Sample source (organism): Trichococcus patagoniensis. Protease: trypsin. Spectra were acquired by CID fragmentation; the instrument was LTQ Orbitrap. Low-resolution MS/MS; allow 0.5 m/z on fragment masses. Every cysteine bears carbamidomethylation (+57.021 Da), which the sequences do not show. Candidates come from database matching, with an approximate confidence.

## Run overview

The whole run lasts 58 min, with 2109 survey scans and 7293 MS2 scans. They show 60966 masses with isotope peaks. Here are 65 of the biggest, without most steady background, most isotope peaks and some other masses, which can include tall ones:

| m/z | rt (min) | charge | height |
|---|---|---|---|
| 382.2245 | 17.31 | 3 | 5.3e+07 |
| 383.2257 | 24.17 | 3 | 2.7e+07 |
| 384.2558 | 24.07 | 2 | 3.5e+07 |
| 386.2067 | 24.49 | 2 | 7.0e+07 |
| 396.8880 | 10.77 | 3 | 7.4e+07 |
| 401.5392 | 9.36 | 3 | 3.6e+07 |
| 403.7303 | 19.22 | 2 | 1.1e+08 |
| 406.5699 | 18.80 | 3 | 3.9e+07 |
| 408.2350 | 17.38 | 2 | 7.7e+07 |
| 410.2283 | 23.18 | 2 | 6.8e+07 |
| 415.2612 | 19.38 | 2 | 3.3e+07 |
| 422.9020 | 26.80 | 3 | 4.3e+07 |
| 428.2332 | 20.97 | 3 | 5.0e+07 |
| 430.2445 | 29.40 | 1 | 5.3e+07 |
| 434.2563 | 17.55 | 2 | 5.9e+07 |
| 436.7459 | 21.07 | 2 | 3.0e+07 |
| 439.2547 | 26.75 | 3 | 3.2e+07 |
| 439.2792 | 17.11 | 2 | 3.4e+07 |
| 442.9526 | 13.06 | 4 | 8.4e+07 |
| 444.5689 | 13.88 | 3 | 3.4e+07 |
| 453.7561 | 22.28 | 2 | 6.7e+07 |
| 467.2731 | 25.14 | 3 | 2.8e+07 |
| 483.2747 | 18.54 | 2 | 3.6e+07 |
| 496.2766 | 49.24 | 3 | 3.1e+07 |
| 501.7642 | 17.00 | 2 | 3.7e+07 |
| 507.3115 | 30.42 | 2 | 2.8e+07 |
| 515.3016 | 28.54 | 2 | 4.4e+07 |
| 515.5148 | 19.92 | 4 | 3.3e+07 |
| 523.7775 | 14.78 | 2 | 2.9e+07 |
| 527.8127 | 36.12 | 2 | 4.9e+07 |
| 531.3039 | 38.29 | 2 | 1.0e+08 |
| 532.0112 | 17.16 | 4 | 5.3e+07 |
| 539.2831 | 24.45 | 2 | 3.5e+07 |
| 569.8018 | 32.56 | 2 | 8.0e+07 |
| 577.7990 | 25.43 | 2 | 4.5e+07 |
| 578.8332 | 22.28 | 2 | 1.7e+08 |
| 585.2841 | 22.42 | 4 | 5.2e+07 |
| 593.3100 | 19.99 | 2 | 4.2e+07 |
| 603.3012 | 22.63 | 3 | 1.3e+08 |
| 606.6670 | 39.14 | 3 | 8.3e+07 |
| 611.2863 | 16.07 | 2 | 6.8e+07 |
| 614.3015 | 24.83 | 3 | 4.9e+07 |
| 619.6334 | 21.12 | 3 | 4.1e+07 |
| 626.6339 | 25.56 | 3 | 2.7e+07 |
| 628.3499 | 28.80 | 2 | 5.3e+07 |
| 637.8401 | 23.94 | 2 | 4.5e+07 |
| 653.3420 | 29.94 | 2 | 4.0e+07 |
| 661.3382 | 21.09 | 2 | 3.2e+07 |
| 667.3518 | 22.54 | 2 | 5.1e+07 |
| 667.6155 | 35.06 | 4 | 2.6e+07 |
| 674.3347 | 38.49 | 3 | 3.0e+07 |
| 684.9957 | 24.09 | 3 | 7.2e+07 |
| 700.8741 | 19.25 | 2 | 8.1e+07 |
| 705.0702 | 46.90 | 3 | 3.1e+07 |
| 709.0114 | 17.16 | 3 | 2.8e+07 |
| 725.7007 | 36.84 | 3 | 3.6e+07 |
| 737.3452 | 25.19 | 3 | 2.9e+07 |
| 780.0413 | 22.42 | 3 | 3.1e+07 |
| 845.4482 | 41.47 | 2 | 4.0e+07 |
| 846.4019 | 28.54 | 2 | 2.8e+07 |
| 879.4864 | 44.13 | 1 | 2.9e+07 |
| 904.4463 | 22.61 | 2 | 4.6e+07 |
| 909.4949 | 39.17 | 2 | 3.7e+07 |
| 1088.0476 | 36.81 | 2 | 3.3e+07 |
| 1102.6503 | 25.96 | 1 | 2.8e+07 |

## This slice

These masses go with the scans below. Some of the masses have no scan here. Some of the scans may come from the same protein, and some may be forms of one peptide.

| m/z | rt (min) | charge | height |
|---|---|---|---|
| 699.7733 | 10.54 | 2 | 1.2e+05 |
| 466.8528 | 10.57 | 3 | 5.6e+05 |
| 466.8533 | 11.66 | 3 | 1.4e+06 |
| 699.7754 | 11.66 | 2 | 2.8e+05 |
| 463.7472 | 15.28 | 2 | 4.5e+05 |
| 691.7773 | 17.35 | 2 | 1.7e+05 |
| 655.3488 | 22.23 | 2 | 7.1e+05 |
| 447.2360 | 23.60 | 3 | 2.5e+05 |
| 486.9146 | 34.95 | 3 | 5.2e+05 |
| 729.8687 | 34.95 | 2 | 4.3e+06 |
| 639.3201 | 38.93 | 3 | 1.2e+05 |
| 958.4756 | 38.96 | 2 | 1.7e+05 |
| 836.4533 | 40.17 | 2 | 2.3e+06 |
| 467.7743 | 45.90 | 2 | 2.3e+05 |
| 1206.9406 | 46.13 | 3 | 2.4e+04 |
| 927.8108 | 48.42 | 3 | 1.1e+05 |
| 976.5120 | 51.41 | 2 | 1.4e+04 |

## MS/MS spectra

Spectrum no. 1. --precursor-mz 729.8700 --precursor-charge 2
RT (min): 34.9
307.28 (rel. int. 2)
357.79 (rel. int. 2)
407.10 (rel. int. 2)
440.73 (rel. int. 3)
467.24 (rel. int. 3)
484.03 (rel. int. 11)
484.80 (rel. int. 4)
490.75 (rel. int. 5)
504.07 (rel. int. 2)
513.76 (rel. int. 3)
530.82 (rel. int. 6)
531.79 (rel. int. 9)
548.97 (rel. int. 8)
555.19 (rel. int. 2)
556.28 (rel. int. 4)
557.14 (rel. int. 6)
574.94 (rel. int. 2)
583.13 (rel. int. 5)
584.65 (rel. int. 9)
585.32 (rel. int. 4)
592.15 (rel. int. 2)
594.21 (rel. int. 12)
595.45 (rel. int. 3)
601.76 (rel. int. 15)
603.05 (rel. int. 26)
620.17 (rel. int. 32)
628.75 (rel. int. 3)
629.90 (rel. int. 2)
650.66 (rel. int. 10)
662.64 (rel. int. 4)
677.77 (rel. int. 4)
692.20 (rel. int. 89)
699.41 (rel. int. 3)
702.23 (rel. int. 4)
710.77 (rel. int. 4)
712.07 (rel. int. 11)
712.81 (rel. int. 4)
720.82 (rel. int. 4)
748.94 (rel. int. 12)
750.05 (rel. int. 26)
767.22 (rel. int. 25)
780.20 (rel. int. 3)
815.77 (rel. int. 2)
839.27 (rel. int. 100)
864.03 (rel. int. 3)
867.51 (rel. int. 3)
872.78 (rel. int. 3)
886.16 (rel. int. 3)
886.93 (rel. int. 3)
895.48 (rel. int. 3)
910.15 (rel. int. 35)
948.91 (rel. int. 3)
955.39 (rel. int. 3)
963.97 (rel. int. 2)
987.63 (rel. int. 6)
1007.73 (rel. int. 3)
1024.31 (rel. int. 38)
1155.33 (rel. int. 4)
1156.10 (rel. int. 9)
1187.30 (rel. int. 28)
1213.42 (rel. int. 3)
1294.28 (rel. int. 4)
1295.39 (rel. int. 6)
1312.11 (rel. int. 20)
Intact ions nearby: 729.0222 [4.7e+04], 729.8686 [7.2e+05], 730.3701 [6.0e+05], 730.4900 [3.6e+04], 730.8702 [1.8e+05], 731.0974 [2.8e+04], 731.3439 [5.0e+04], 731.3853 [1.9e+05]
Peaks accounted for: a4 407.10, b5 548.97, a6 592.15, y10²⁺ 594.21, b6-NH3 603.05, b6 620.17, y11²⁺ 650.66, y6 692.20, prec-H2O²⁺ 720.82, b7-NH3 750.05, b7 767.22, y7 839.27, y8 910.15, y9 1024.31, b10 1156.10, y10 1187.30, b11 1213.42, b12-H2O 1294.28, b12-NH3 1295.39
Peptide call: ASIYNAFPYEGVK
Assignment confidence: 99%
Next best: none in contention

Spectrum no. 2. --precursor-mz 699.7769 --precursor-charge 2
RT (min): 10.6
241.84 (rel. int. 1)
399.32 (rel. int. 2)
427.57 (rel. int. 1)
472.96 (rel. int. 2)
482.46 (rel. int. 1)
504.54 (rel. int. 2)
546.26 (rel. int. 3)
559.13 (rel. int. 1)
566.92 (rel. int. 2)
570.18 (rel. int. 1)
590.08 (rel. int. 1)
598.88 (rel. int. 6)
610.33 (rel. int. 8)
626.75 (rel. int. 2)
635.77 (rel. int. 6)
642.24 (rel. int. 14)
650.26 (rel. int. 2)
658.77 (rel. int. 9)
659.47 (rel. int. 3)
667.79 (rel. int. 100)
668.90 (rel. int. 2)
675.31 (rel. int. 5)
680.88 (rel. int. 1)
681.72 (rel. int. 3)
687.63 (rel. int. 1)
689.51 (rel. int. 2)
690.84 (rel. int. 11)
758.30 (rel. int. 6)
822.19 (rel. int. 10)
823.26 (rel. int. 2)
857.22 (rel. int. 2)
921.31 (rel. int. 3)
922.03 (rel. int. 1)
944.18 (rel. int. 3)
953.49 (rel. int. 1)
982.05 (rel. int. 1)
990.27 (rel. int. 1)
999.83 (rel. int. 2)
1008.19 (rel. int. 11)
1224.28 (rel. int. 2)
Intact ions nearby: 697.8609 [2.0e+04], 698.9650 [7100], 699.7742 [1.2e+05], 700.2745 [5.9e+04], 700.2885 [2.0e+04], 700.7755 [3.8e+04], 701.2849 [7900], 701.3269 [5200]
Peaks accounted for: y3 399.32, y8²⁺ 504.54, y4 546.26, y10²⁺ 598.88, y11²⁺ 642.24, y5 675.31, prec-H2O²⁺ 690.84, y6 822.19, y6+i 823.26, y7 921.31, y8 1008.19, b11 1224.28
Peptide call: DSGMSVM(ox)EM(ox)SHR
Assignment confidence: 99%
Next best: none in contention

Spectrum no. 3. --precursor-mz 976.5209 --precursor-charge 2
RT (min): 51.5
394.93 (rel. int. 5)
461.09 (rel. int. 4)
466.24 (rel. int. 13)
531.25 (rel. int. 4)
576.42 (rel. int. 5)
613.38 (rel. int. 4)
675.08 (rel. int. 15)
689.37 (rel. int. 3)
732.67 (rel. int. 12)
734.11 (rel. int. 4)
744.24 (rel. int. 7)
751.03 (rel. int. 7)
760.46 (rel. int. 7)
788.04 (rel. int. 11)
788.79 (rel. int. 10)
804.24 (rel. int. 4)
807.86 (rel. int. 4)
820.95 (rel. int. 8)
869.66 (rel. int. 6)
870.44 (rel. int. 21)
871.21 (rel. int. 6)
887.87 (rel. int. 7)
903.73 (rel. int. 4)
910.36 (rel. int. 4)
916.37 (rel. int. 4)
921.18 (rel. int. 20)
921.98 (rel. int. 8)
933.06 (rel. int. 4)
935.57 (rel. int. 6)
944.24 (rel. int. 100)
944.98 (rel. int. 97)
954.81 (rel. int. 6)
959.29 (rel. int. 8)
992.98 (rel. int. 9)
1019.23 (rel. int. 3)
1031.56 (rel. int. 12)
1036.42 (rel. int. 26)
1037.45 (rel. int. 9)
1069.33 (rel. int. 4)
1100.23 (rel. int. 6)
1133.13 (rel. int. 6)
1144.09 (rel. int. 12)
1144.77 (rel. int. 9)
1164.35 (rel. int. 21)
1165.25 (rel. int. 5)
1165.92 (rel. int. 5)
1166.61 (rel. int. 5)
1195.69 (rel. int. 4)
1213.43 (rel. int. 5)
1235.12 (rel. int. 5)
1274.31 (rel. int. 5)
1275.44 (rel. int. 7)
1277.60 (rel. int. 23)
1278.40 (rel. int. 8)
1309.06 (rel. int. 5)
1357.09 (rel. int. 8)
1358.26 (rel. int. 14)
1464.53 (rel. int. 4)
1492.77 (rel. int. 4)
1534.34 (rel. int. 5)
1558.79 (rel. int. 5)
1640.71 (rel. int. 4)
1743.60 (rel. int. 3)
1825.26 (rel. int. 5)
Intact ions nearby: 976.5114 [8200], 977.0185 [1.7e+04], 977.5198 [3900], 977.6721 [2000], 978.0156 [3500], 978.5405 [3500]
Peaks accounted for: y3 394.93, y4 466.24, b5 675.08, y13²⁺ 732.67, a6 760.46, y14-H2O²⁺ or b6 788.04, y15²⁺ 870.44, b7 916.37, y9 921.18, y9+i 921.98, b8 1031.56, y10 1036.42, y10+i 1037.45, b9 1144.77, y11 1164.35, y11+i 1165.25, y12 1277.60, y12+i 1278.40
Peptide call: LVFEWLKDLGGVEAM(ox)TK
Assignment confidence: 99%
Next best: none in contention

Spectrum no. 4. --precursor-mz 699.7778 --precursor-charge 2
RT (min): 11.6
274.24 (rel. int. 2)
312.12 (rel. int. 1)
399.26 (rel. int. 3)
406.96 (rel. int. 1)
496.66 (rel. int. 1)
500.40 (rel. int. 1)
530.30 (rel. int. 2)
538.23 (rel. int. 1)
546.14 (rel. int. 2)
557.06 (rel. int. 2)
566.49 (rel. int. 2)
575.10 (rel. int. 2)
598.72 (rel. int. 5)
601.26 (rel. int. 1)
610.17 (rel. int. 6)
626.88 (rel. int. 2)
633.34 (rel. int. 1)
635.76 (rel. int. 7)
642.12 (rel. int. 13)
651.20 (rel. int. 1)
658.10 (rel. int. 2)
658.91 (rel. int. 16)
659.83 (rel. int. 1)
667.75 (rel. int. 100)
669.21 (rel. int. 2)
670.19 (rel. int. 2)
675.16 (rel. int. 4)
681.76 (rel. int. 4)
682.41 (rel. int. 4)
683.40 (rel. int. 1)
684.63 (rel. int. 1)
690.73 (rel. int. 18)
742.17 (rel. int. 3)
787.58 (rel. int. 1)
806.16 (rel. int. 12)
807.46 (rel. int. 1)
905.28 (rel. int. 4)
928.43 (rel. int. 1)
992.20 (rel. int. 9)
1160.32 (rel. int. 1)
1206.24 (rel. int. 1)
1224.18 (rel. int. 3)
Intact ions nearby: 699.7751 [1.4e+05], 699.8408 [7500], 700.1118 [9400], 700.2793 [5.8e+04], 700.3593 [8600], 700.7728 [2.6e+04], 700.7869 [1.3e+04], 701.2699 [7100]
The same precursor as scan 2. A modification may sit on another residue here, which would move the fragments between the two sites. The peaks in common include that scan's b11, y3, y4, y5, y10²⁺ and y11²⁺.
Peaks accounted for: y3 399.26, y4 546.14, b6-H2O 575.10, y10²⁺ 598.72, y11²⁺ 642.12, y5 675.16, prec-H2O²⁺ 690.73, y6 806.16, y7 905.28, y8 992.20, b11 1224.18
Peptide call: DSGM(ox)SVMEM(ox)SHR
Assignment confidence: 75%
Next best: DSGM(ox)SVM(ox)EMSHR, probability 25%

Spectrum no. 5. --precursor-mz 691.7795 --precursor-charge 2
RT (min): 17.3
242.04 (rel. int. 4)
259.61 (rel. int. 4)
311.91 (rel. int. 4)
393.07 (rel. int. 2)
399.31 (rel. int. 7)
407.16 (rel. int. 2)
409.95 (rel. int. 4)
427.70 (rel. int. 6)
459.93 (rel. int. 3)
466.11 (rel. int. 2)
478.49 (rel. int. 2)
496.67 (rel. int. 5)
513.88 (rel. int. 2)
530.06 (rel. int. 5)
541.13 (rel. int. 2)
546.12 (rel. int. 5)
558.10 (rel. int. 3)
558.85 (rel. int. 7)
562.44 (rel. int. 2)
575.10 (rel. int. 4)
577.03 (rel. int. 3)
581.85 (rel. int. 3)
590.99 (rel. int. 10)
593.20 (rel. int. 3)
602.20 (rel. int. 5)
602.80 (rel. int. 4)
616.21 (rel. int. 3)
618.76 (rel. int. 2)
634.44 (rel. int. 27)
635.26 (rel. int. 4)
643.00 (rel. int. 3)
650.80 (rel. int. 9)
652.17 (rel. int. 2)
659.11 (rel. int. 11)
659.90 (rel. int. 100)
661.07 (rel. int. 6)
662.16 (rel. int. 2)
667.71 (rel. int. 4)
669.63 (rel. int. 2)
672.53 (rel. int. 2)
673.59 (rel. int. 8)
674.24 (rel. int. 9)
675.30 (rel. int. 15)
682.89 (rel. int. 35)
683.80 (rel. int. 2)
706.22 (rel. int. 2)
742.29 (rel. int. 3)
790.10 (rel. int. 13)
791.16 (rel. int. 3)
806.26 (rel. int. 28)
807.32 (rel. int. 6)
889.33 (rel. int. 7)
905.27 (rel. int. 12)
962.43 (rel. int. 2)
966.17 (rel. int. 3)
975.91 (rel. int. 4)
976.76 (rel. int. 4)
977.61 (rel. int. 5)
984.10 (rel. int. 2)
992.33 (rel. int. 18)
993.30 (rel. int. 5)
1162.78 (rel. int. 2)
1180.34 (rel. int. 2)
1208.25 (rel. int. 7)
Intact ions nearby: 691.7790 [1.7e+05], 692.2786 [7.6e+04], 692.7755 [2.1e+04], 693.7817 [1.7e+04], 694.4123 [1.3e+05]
Compared with scan 2, the neutral mass is about 15.99 Da lighter. Shifted by that mass: scan 2's b11 to 1208.25, y4 to 530.06, y5 to 659.11, y6 to 806.26, y7 to 905.27.
Peaks accounted for: b3-H2O 242.04, y2 311.91, b5-H2O 459.93, y8²⁺ 496.67, y4 530.06, b6 577.03, y10²⁺ 590.99, y11²⁺ 634.44, y5 659.11, prec-H2O²⁺ 682.89, b7-H2O 706.22, y6 806.26, y6+i 807.32, y7 905.27, b9-H2O 966.17, b9 984.10, y8 992.33, y8+i 993.30, b11 1208.25
Peptide call: DSGMSVM(ox)EMSHR
Assignment confidence: 55%
Next best: DSGMSVMEM(ox)SHR, probability 40%; DSGM(ox)SVMEMSHR, probability 5%

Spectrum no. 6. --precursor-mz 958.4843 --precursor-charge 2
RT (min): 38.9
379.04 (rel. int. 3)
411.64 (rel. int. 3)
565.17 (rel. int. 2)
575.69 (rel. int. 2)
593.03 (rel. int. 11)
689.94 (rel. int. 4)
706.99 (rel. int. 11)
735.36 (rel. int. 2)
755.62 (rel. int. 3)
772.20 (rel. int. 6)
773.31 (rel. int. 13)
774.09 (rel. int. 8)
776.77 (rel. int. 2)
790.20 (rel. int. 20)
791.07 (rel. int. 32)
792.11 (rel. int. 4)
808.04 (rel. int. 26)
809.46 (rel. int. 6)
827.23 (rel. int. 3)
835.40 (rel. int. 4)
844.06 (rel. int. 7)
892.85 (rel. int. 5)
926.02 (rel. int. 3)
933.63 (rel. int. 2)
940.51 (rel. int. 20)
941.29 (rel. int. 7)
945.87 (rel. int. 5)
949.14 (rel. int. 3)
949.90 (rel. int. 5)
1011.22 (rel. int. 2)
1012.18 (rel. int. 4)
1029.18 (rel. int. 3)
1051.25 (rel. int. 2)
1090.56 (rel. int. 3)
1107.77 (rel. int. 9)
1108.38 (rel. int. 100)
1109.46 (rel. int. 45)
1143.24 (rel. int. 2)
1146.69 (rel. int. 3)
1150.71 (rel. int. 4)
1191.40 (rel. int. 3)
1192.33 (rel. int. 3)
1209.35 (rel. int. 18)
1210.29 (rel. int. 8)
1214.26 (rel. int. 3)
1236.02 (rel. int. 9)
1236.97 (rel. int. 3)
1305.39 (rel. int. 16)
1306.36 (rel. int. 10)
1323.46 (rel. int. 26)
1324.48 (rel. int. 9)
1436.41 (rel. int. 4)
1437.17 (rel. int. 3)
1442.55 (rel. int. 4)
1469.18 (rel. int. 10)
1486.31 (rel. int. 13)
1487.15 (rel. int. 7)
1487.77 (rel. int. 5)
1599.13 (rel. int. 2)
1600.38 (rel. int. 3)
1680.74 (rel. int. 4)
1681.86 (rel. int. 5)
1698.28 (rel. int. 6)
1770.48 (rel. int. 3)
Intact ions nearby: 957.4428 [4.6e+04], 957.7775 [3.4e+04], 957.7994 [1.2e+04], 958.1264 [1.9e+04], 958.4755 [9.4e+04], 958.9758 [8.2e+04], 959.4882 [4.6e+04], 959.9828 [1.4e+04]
Peaks accounted for: a5 565.17, b5 or y5 593.03, b6-NH3 689.94, b6 706.99, b7-H2O 790.20, b7-NH3 791.07, b7-NH3+i 792.11, b7 808.04, y7 827.23, y9 1011.22, y10 1108.38, y10+i 1109.46, y11-H2O 1191.40, y11 1209.35, y11+i 1210.29, b12-H2O or y12-H2O 1305.39, y12 1323.46, y12+i 1324.48, b13 1436.41, y13 1486.31, y13+i 1487.15, b15-H2O 1680.74
Peptide call: NDSLYNTPPSFSIYVAK
Assignment confidence: 99%
Next best: none in contention

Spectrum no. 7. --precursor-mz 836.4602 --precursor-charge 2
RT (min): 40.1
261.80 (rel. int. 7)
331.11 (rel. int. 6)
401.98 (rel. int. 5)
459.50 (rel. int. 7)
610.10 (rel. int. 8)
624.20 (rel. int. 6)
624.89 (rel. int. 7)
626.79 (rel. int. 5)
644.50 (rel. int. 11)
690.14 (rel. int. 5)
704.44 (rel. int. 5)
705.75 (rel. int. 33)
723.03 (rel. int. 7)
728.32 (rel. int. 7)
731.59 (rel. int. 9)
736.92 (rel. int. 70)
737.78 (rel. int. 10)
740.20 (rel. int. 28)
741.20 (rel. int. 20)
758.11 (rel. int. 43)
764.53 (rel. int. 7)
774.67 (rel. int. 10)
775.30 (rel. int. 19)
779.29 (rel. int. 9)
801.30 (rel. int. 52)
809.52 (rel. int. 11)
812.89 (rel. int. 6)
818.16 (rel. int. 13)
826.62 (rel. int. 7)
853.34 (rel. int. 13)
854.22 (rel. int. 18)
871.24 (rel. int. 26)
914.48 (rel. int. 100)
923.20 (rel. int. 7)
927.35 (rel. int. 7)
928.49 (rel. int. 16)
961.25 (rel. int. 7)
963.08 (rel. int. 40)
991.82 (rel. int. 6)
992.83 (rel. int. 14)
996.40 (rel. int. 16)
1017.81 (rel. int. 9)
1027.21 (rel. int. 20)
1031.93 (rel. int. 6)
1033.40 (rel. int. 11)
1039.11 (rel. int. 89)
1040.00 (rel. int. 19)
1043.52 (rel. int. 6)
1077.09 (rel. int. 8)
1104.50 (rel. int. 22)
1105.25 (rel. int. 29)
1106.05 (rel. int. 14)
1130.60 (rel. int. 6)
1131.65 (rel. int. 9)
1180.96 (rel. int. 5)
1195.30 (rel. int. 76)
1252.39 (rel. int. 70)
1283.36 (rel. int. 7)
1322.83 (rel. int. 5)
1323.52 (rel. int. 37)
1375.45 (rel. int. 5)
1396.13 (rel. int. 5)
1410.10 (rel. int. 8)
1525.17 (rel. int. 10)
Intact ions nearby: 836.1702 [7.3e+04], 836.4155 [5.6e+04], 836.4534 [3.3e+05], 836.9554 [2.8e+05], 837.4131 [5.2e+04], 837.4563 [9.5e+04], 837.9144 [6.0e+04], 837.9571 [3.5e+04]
Peaks accounted for: b2 261.80, b3-H2O 331.11, b4-H2O 401.98, y12²⁺ 626.79, y14²⁺ 705.75, b8-H2O 740.20, b8 758.11, y15²⁺ 779.29, y7 801.30, b9-H2O 853.34, b9-NH3 854.22, b9 871.24, y8 914.48, y9 1027.21, y11 1195.30, y12 1252.39, b13 1283.36, y13 1323.52
Peptide call: NFSAGPAILPESVLEK
Assignment confidence: 99%
Next best: none in contention

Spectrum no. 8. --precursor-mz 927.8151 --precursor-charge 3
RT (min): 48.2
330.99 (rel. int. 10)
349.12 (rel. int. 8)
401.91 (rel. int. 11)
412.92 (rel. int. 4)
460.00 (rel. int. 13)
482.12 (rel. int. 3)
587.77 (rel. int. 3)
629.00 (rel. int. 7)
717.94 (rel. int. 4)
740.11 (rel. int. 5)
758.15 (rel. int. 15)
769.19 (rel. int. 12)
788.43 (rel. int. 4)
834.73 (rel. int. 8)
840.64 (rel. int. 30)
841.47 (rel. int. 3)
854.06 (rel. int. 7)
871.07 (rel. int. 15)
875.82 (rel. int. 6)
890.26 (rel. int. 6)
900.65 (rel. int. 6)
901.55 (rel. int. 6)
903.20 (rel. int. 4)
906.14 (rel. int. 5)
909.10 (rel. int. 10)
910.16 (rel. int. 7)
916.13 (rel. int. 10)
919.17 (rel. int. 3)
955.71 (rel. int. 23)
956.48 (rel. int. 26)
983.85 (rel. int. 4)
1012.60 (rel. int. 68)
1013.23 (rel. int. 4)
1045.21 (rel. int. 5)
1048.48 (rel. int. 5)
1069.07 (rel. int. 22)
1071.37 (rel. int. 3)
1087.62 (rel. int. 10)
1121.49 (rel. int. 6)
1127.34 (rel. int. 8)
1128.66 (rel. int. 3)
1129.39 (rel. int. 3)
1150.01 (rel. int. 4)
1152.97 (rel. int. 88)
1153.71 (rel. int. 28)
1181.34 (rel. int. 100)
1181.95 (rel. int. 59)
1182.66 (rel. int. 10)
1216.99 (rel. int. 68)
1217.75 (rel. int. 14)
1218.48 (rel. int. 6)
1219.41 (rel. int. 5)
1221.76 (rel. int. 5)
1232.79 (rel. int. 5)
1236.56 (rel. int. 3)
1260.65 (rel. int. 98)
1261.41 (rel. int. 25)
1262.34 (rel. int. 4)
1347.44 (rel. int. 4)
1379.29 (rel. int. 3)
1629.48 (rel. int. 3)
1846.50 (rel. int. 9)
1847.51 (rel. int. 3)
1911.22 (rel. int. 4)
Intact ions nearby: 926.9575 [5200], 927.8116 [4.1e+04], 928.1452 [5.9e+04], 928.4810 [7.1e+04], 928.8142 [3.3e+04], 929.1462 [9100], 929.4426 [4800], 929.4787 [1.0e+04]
Relative to scan 7, this peptide measures about 1109.52 Da heavier. Recurring here: scan 7's b8. Shifted by that mass, divided by the ion's charge: scan 7's y12²⁺ to 1181.34 (y21²⁺ here), y14²⁺ to 1260.65 (y23²⁺ here).
Peaks accounted for: b3-H2O 330.99, b3 349.12, b5-NH3 460.00, y10²⁺ 629.00, b8 758.15, y20³⁺ 769.19, y21³⁺ 788.43, y14-NH3²⁺ or y23-H2O³⁺ 834.73, y23³⁺ 840.64, y7 901.55, y16²⁺ 956.48, y17²⁺ 1012.60, y18²⁺ 1069.07, y9 1128.66, y20²⁺ 1152.97, y21²⁺ 1181.34, y22²⁺ 1216.99, y23²⁺ 1260.65
Peptide call: NFSAGPAILPESVLEKVQSEM(ox)LSYR
Assignment confidence: 90%
Next best: none in contention

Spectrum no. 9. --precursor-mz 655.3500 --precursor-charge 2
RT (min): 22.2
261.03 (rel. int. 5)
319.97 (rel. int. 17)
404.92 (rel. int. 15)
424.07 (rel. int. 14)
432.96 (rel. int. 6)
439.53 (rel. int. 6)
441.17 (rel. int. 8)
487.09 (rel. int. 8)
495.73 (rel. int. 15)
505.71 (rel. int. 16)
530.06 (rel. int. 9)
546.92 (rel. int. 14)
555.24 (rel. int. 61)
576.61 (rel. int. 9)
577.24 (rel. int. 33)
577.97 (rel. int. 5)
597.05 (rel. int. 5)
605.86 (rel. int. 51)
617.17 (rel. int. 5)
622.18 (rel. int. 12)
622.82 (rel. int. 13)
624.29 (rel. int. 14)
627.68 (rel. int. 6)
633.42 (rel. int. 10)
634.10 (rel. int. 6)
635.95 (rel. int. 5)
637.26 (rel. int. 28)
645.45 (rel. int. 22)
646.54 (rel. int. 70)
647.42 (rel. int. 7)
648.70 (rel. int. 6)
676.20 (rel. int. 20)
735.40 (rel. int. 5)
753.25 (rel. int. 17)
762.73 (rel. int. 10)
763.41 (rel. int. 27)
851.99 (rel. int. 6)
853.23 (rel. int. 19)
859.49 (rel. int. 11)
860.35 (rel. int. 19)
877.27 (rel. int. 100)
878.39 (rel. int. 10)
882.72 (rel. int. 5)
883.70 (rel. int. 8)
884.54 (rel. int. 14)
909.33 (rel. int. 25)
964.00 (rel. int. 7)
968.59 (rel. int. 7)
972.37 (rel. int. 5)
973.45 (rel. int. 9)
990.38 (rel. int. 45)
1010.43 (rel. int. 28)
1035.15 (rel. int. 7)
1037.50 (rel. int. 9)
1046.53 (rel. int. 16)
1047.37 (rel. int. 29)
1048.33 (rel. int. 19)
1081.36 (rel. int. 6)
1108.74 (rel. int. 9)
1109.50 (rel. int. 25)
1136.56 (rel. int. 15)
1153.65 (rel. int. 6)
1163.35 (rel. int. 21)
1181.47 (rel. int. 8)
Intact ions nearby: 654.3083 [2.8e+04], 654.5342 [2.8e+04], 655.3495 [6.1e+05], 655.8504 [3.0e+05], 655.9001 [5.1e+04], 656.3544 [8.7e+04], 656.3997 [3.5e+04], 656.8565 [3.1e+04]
Peaks accounted for: b3 319.97, b4 432.96, y9²⁺ 495.73, b5-NH3 530.06, y10²⁺ 577.24, y11²⁺ 605.86, b6-NH3 617.17, b6 634.10, prec-H2O²⁺ 646.54, y6 676.20, y8 877.27, y8+i 878.39, y9-H2O 972.37, y9 990.38, b11 1163.35
Peptide call: VGYINSGSWAKK
Assignment confidence: 99%
Next best: none in contention

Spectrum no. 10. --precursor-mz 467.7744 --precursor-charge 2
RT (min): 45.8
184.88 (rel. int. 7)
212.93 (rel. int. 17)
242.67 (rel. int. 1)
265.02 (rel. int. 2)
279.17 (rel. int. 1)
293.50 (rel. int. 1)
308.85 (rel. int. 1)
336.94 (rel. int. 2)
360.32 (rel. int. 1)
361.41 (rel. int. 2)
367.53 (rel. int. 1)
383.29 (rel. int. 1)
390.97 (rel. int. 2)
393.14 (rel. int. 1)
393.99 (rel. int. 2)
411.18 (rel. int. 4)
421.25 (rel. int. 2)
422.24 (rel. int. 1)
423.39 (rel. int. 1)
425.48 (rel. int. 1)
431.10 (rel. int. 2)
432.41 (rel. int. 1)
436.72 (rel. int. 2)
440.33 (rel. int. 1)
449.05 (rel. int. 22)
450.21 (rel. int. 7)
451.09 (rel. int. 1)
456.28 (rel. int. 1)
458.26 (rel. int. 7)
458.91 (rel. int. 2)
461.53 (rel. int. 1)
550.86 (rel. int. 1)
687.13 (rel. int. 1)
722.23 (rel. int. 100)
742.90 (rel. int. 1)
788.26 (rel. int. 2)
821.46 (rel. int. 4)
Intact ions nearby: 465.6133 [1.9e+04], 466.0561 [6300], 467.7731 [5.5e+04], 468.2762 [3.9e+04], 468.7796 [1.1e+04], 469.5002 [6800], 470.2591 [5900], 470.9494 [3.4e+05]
Peaks accounted for: a2 184.88, b2 212.93, y5²⁺ 361.41, y6²⁺ 411.18, y5 722.23, b6 788.26, y6 821.46
Peptide call: LVFEWLK
Assignment confidence: 50%
Next best: none in contention

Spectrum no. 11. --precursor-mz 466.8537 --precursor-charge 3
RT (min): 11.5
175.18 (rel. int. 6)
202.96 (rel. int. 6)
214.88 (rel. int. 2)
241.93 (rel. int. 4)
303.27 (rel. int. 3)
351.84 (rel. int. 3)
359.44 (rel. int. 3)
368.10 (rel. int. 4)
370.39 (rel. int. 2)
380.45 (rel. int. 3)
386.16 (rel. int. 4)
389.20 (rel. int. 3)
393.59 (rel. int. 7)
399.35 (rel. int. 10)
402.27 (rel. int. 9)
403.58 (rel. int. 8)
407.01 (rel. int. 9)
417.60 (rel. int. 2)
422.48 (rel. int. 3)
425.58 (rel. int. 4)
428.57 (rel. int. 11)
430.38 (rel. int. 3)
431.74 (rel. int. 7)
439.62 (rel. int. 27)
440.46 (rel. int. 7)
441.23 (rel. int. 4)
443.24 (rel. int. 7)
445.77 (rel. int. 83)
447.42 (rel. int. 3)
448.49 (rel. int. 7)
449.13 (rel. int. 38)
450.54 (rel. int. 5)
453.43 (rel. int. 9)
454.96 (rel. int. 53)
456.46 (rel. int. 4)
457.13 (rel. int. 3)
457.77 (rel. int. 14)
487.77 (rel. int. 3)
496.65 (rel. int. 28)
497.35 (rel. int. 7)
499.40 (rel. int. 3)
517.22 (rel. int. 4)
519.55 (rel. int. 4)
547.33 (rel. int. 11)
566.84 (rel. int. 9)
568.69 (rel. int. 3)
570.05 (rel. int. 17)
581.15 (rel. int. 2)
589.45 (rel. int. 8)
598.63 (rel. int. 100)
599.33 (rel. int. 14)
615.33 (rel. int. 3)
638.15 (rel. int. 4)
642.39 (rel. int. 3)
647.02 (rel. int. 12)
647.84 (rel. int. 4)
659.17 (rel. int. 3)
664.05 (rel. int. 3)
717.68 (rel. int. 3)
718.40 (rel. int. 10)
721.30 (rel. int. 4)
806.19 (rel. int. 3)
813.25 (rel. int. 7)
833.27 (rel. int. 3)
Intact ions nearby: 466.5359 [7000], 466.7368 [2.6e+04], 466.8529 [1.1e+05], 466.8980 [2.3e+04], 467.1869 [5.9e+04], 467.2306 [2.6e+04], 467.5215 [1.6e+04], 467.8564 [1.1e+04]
Peaks accounted for: b2 202.96, y3 399.35, y6²⁺ 403.58, b4 407.01, y11³⁺ 428.57, y7²⁺ 453.43, y8²⁺ 496.65, y9²⁺ 570.05, y10²⁺ 598.63, y5 659.17, y6 806.19
Peptide call: DSGM(ox)SVM(ox)EMSHR
Assignment confidence: 85%
Next best: DSGM(ox)SVMEM(ox)SHR, probability 10%

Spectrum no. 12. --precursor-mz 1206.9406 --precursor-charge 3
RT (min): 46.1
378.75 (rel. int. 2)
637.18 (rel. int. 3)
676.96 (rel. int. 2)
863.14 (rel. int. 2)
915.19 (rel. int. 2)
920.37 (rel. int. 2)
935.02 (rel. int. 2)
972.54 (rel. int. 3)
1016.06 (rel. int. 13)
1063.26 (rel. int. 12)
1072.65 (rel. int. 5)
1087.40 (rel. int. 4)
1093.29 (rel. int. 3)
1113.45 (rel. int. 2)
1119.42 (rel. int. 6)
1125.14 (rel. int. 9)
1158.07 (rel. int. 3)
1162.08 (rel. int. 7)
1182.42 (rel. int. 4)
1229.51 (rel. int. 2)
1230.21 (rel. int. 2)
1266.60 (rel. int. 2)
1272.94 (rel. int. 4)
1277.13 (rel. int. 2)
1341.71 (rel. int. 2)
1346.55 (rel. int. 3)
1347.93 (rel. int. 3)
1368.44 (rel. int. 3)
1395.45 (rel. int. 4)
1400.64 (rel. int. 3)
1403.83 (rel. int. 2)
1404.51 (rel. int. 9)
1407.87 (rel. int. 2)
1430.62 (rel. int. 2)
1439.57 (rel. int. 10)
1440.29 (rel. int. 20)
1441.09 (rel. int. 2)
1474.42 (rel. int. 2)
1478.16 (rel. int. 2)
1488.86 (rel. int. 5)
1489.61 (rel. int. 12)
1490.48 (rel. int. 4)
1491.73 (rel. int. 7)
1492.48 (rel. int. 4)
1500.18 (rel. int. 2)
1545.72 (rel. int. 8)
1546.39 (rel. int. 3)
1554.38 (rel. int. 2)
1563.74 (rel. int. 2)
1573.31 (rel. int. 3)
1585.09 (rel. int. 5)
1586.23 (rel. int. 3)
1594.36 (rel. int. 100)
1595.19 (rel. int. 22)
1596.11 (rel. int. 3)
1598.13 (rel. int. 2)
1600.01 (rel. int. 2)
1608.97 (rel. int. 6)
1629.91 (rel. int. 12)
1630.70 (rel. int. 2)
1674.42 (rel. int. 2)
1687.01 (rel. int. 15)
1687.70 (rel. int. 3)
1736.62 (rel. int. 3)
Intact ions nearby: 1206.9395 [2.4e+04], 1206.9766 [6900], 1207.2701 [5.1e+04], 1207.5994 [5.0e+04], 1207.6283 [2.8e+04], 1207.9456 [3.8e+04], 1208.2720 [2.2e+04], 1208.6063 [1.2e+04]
Peaks accounted for: y6 637.18, y17²⁺ 972.54, y18²⁺ 1016.06, y29³⁺ 1063.26, y19²⁺ 1072.65, y31³⁺ 1125.14, y32³⁺ 1158.07, b21²⁺ 1162.08, y11 1182.42, y24²⁺ 1346.55, y25²⁺ 1404.51, y26²⁺ 1439.57, y27²⁺ 1489.61, b27²⁺ 1491.73, y28²⁺ 1545.72, b28²⁺ 1573.31, y29²⁺ 1594.36, b29²⁺ 1608.97, y30²⁺ 1629.91, y31²⁺ 1687.01
Peptide call: FVNAPIVADM(ox)SSNILSNRYDVNDFGLIYAGAQK
Assignment confidence: 99%
Next best: none in contention

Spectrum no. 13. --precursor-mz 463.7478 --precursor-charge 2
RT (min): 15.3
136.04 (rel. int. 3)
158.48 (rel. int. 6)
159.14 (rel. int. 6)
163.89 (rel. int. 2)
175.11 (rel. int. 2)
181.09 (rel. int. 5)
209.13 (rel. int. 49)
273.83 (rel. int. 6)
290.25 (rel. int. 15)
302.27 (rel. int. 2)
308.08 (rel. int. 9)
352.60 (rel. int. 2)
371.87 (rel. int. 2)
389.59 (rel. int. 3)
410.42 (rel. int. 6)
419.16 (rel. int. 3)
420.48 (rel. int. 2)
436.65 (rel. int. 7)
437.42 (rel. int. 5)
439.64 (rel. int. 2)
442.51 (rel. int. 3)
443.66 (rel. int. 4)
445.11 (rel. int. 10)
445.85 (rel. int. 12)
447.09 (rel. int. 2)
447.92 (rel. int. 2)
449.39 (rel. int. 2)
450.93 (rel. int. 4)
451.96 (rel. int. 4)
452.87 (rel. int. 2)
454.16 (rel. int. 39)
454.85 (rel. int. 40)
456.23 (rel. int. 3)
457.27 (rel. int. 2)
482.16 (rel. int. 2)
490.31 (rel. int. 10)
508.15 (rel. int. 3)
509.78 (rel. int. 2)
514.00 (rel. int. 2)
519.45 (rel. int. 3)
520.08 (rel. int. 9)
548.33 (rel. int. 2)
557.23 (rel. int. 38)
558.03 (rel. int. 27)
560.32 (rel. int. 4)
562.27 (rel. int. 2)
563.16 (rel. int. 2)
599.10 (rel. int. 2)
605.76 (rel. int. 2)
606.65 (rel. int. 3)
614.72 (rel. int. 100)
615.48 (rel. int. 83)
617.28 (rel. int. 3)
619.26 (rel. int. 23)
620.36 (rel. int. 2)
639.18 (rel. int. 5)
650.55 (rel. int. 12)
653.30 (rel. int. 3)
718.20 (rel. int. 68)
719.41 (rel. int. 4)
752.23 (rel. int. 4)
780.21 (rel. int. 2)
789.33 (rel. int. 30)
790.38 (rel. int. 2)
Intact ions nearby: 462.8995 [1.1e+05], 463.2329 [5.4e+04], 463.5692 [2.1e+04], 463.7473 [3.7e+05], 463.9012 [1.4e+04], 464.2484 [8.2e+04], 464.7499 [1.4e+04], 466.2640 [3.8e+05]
Peaks accounted for: y1 175.11, a2 181.09, b2 209.13, b3-H2O 290.25, b3 308.08, prec-H2O²⁺ 454.85, y4 490.31, b5 508.15, y5 619.26, y5+i 620.36, b6 639.18, y6 718.20, b7 752.23, y7 789.33, y7+i 790.38
Peptide call: HAVEAMIR
Assignment confidence: 99%
Next best: none in contention

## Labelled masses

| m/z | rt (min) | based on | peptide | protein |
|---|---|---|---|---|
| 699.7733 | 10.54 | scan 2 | DSGMSVM(ox)EM(ox)SHR | serC |
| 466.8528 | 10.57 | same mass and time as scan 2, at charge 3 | DSGMSVM(ox)EM(ox)SHR | serC |
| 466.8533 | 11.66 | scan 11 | DSGM(ox)SVM(ox)EMSHR (site uncertain) | serC |
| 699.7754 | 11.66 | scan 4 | DSGM(ox)SVMEM(ox)SHR (site uncertain) | serC |
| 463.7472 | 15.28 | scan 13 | HAVEAMIR | Aconitate hydratase (A0A2T5IRD3) |
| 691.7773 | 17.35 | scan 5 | DSGMSVM(ox)EMSHR (site uncertain) | serC |
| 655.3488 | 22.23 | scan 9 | VGYINSGSWAKK | serC |
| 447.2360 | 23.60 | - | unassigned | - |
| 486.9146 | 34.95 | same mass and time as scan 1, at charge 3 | ASIYNAFPYEGVK | serC |
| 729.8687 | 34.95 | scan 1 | ASIYNAFPYEGVK | serC |
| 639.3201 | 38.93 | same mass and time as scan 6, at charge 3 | NDSLYNTPPSFSIYVAK | serC |
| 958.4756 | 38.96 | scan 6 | NDSLYNTPPSFSIYVAK | serC |
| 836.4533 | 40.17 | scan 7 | NFSAGPAILPESVLEK | serC |
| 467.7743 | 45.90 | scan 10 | LVFEWLK (uncertain) | serC, if the peptide is right |
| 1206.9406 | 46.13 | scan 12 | FVNAPIVADM(ox)SSNILSNRYDVNDFGLIYAGAQK | serC |
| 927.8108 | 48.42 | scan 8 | NFSAGPAILPESVLEKVQSEM(ox)LSYR | serC |
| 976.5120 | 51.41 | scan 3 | LVFEWLKDLGGVEAM(ox)TK | serC |

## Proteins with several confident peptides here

- Scans 1, 2, 3, 4, 5, 6, 7, 8, 9, 11 and 12: 8 peptides of Phosphoserine aminotransferase (serC, A0A2T5IN74). These scans cover residues 6-42, 93-104, 163-195, 230-263 and 332-344 of its 361 residues. Scan 10 may belong here too.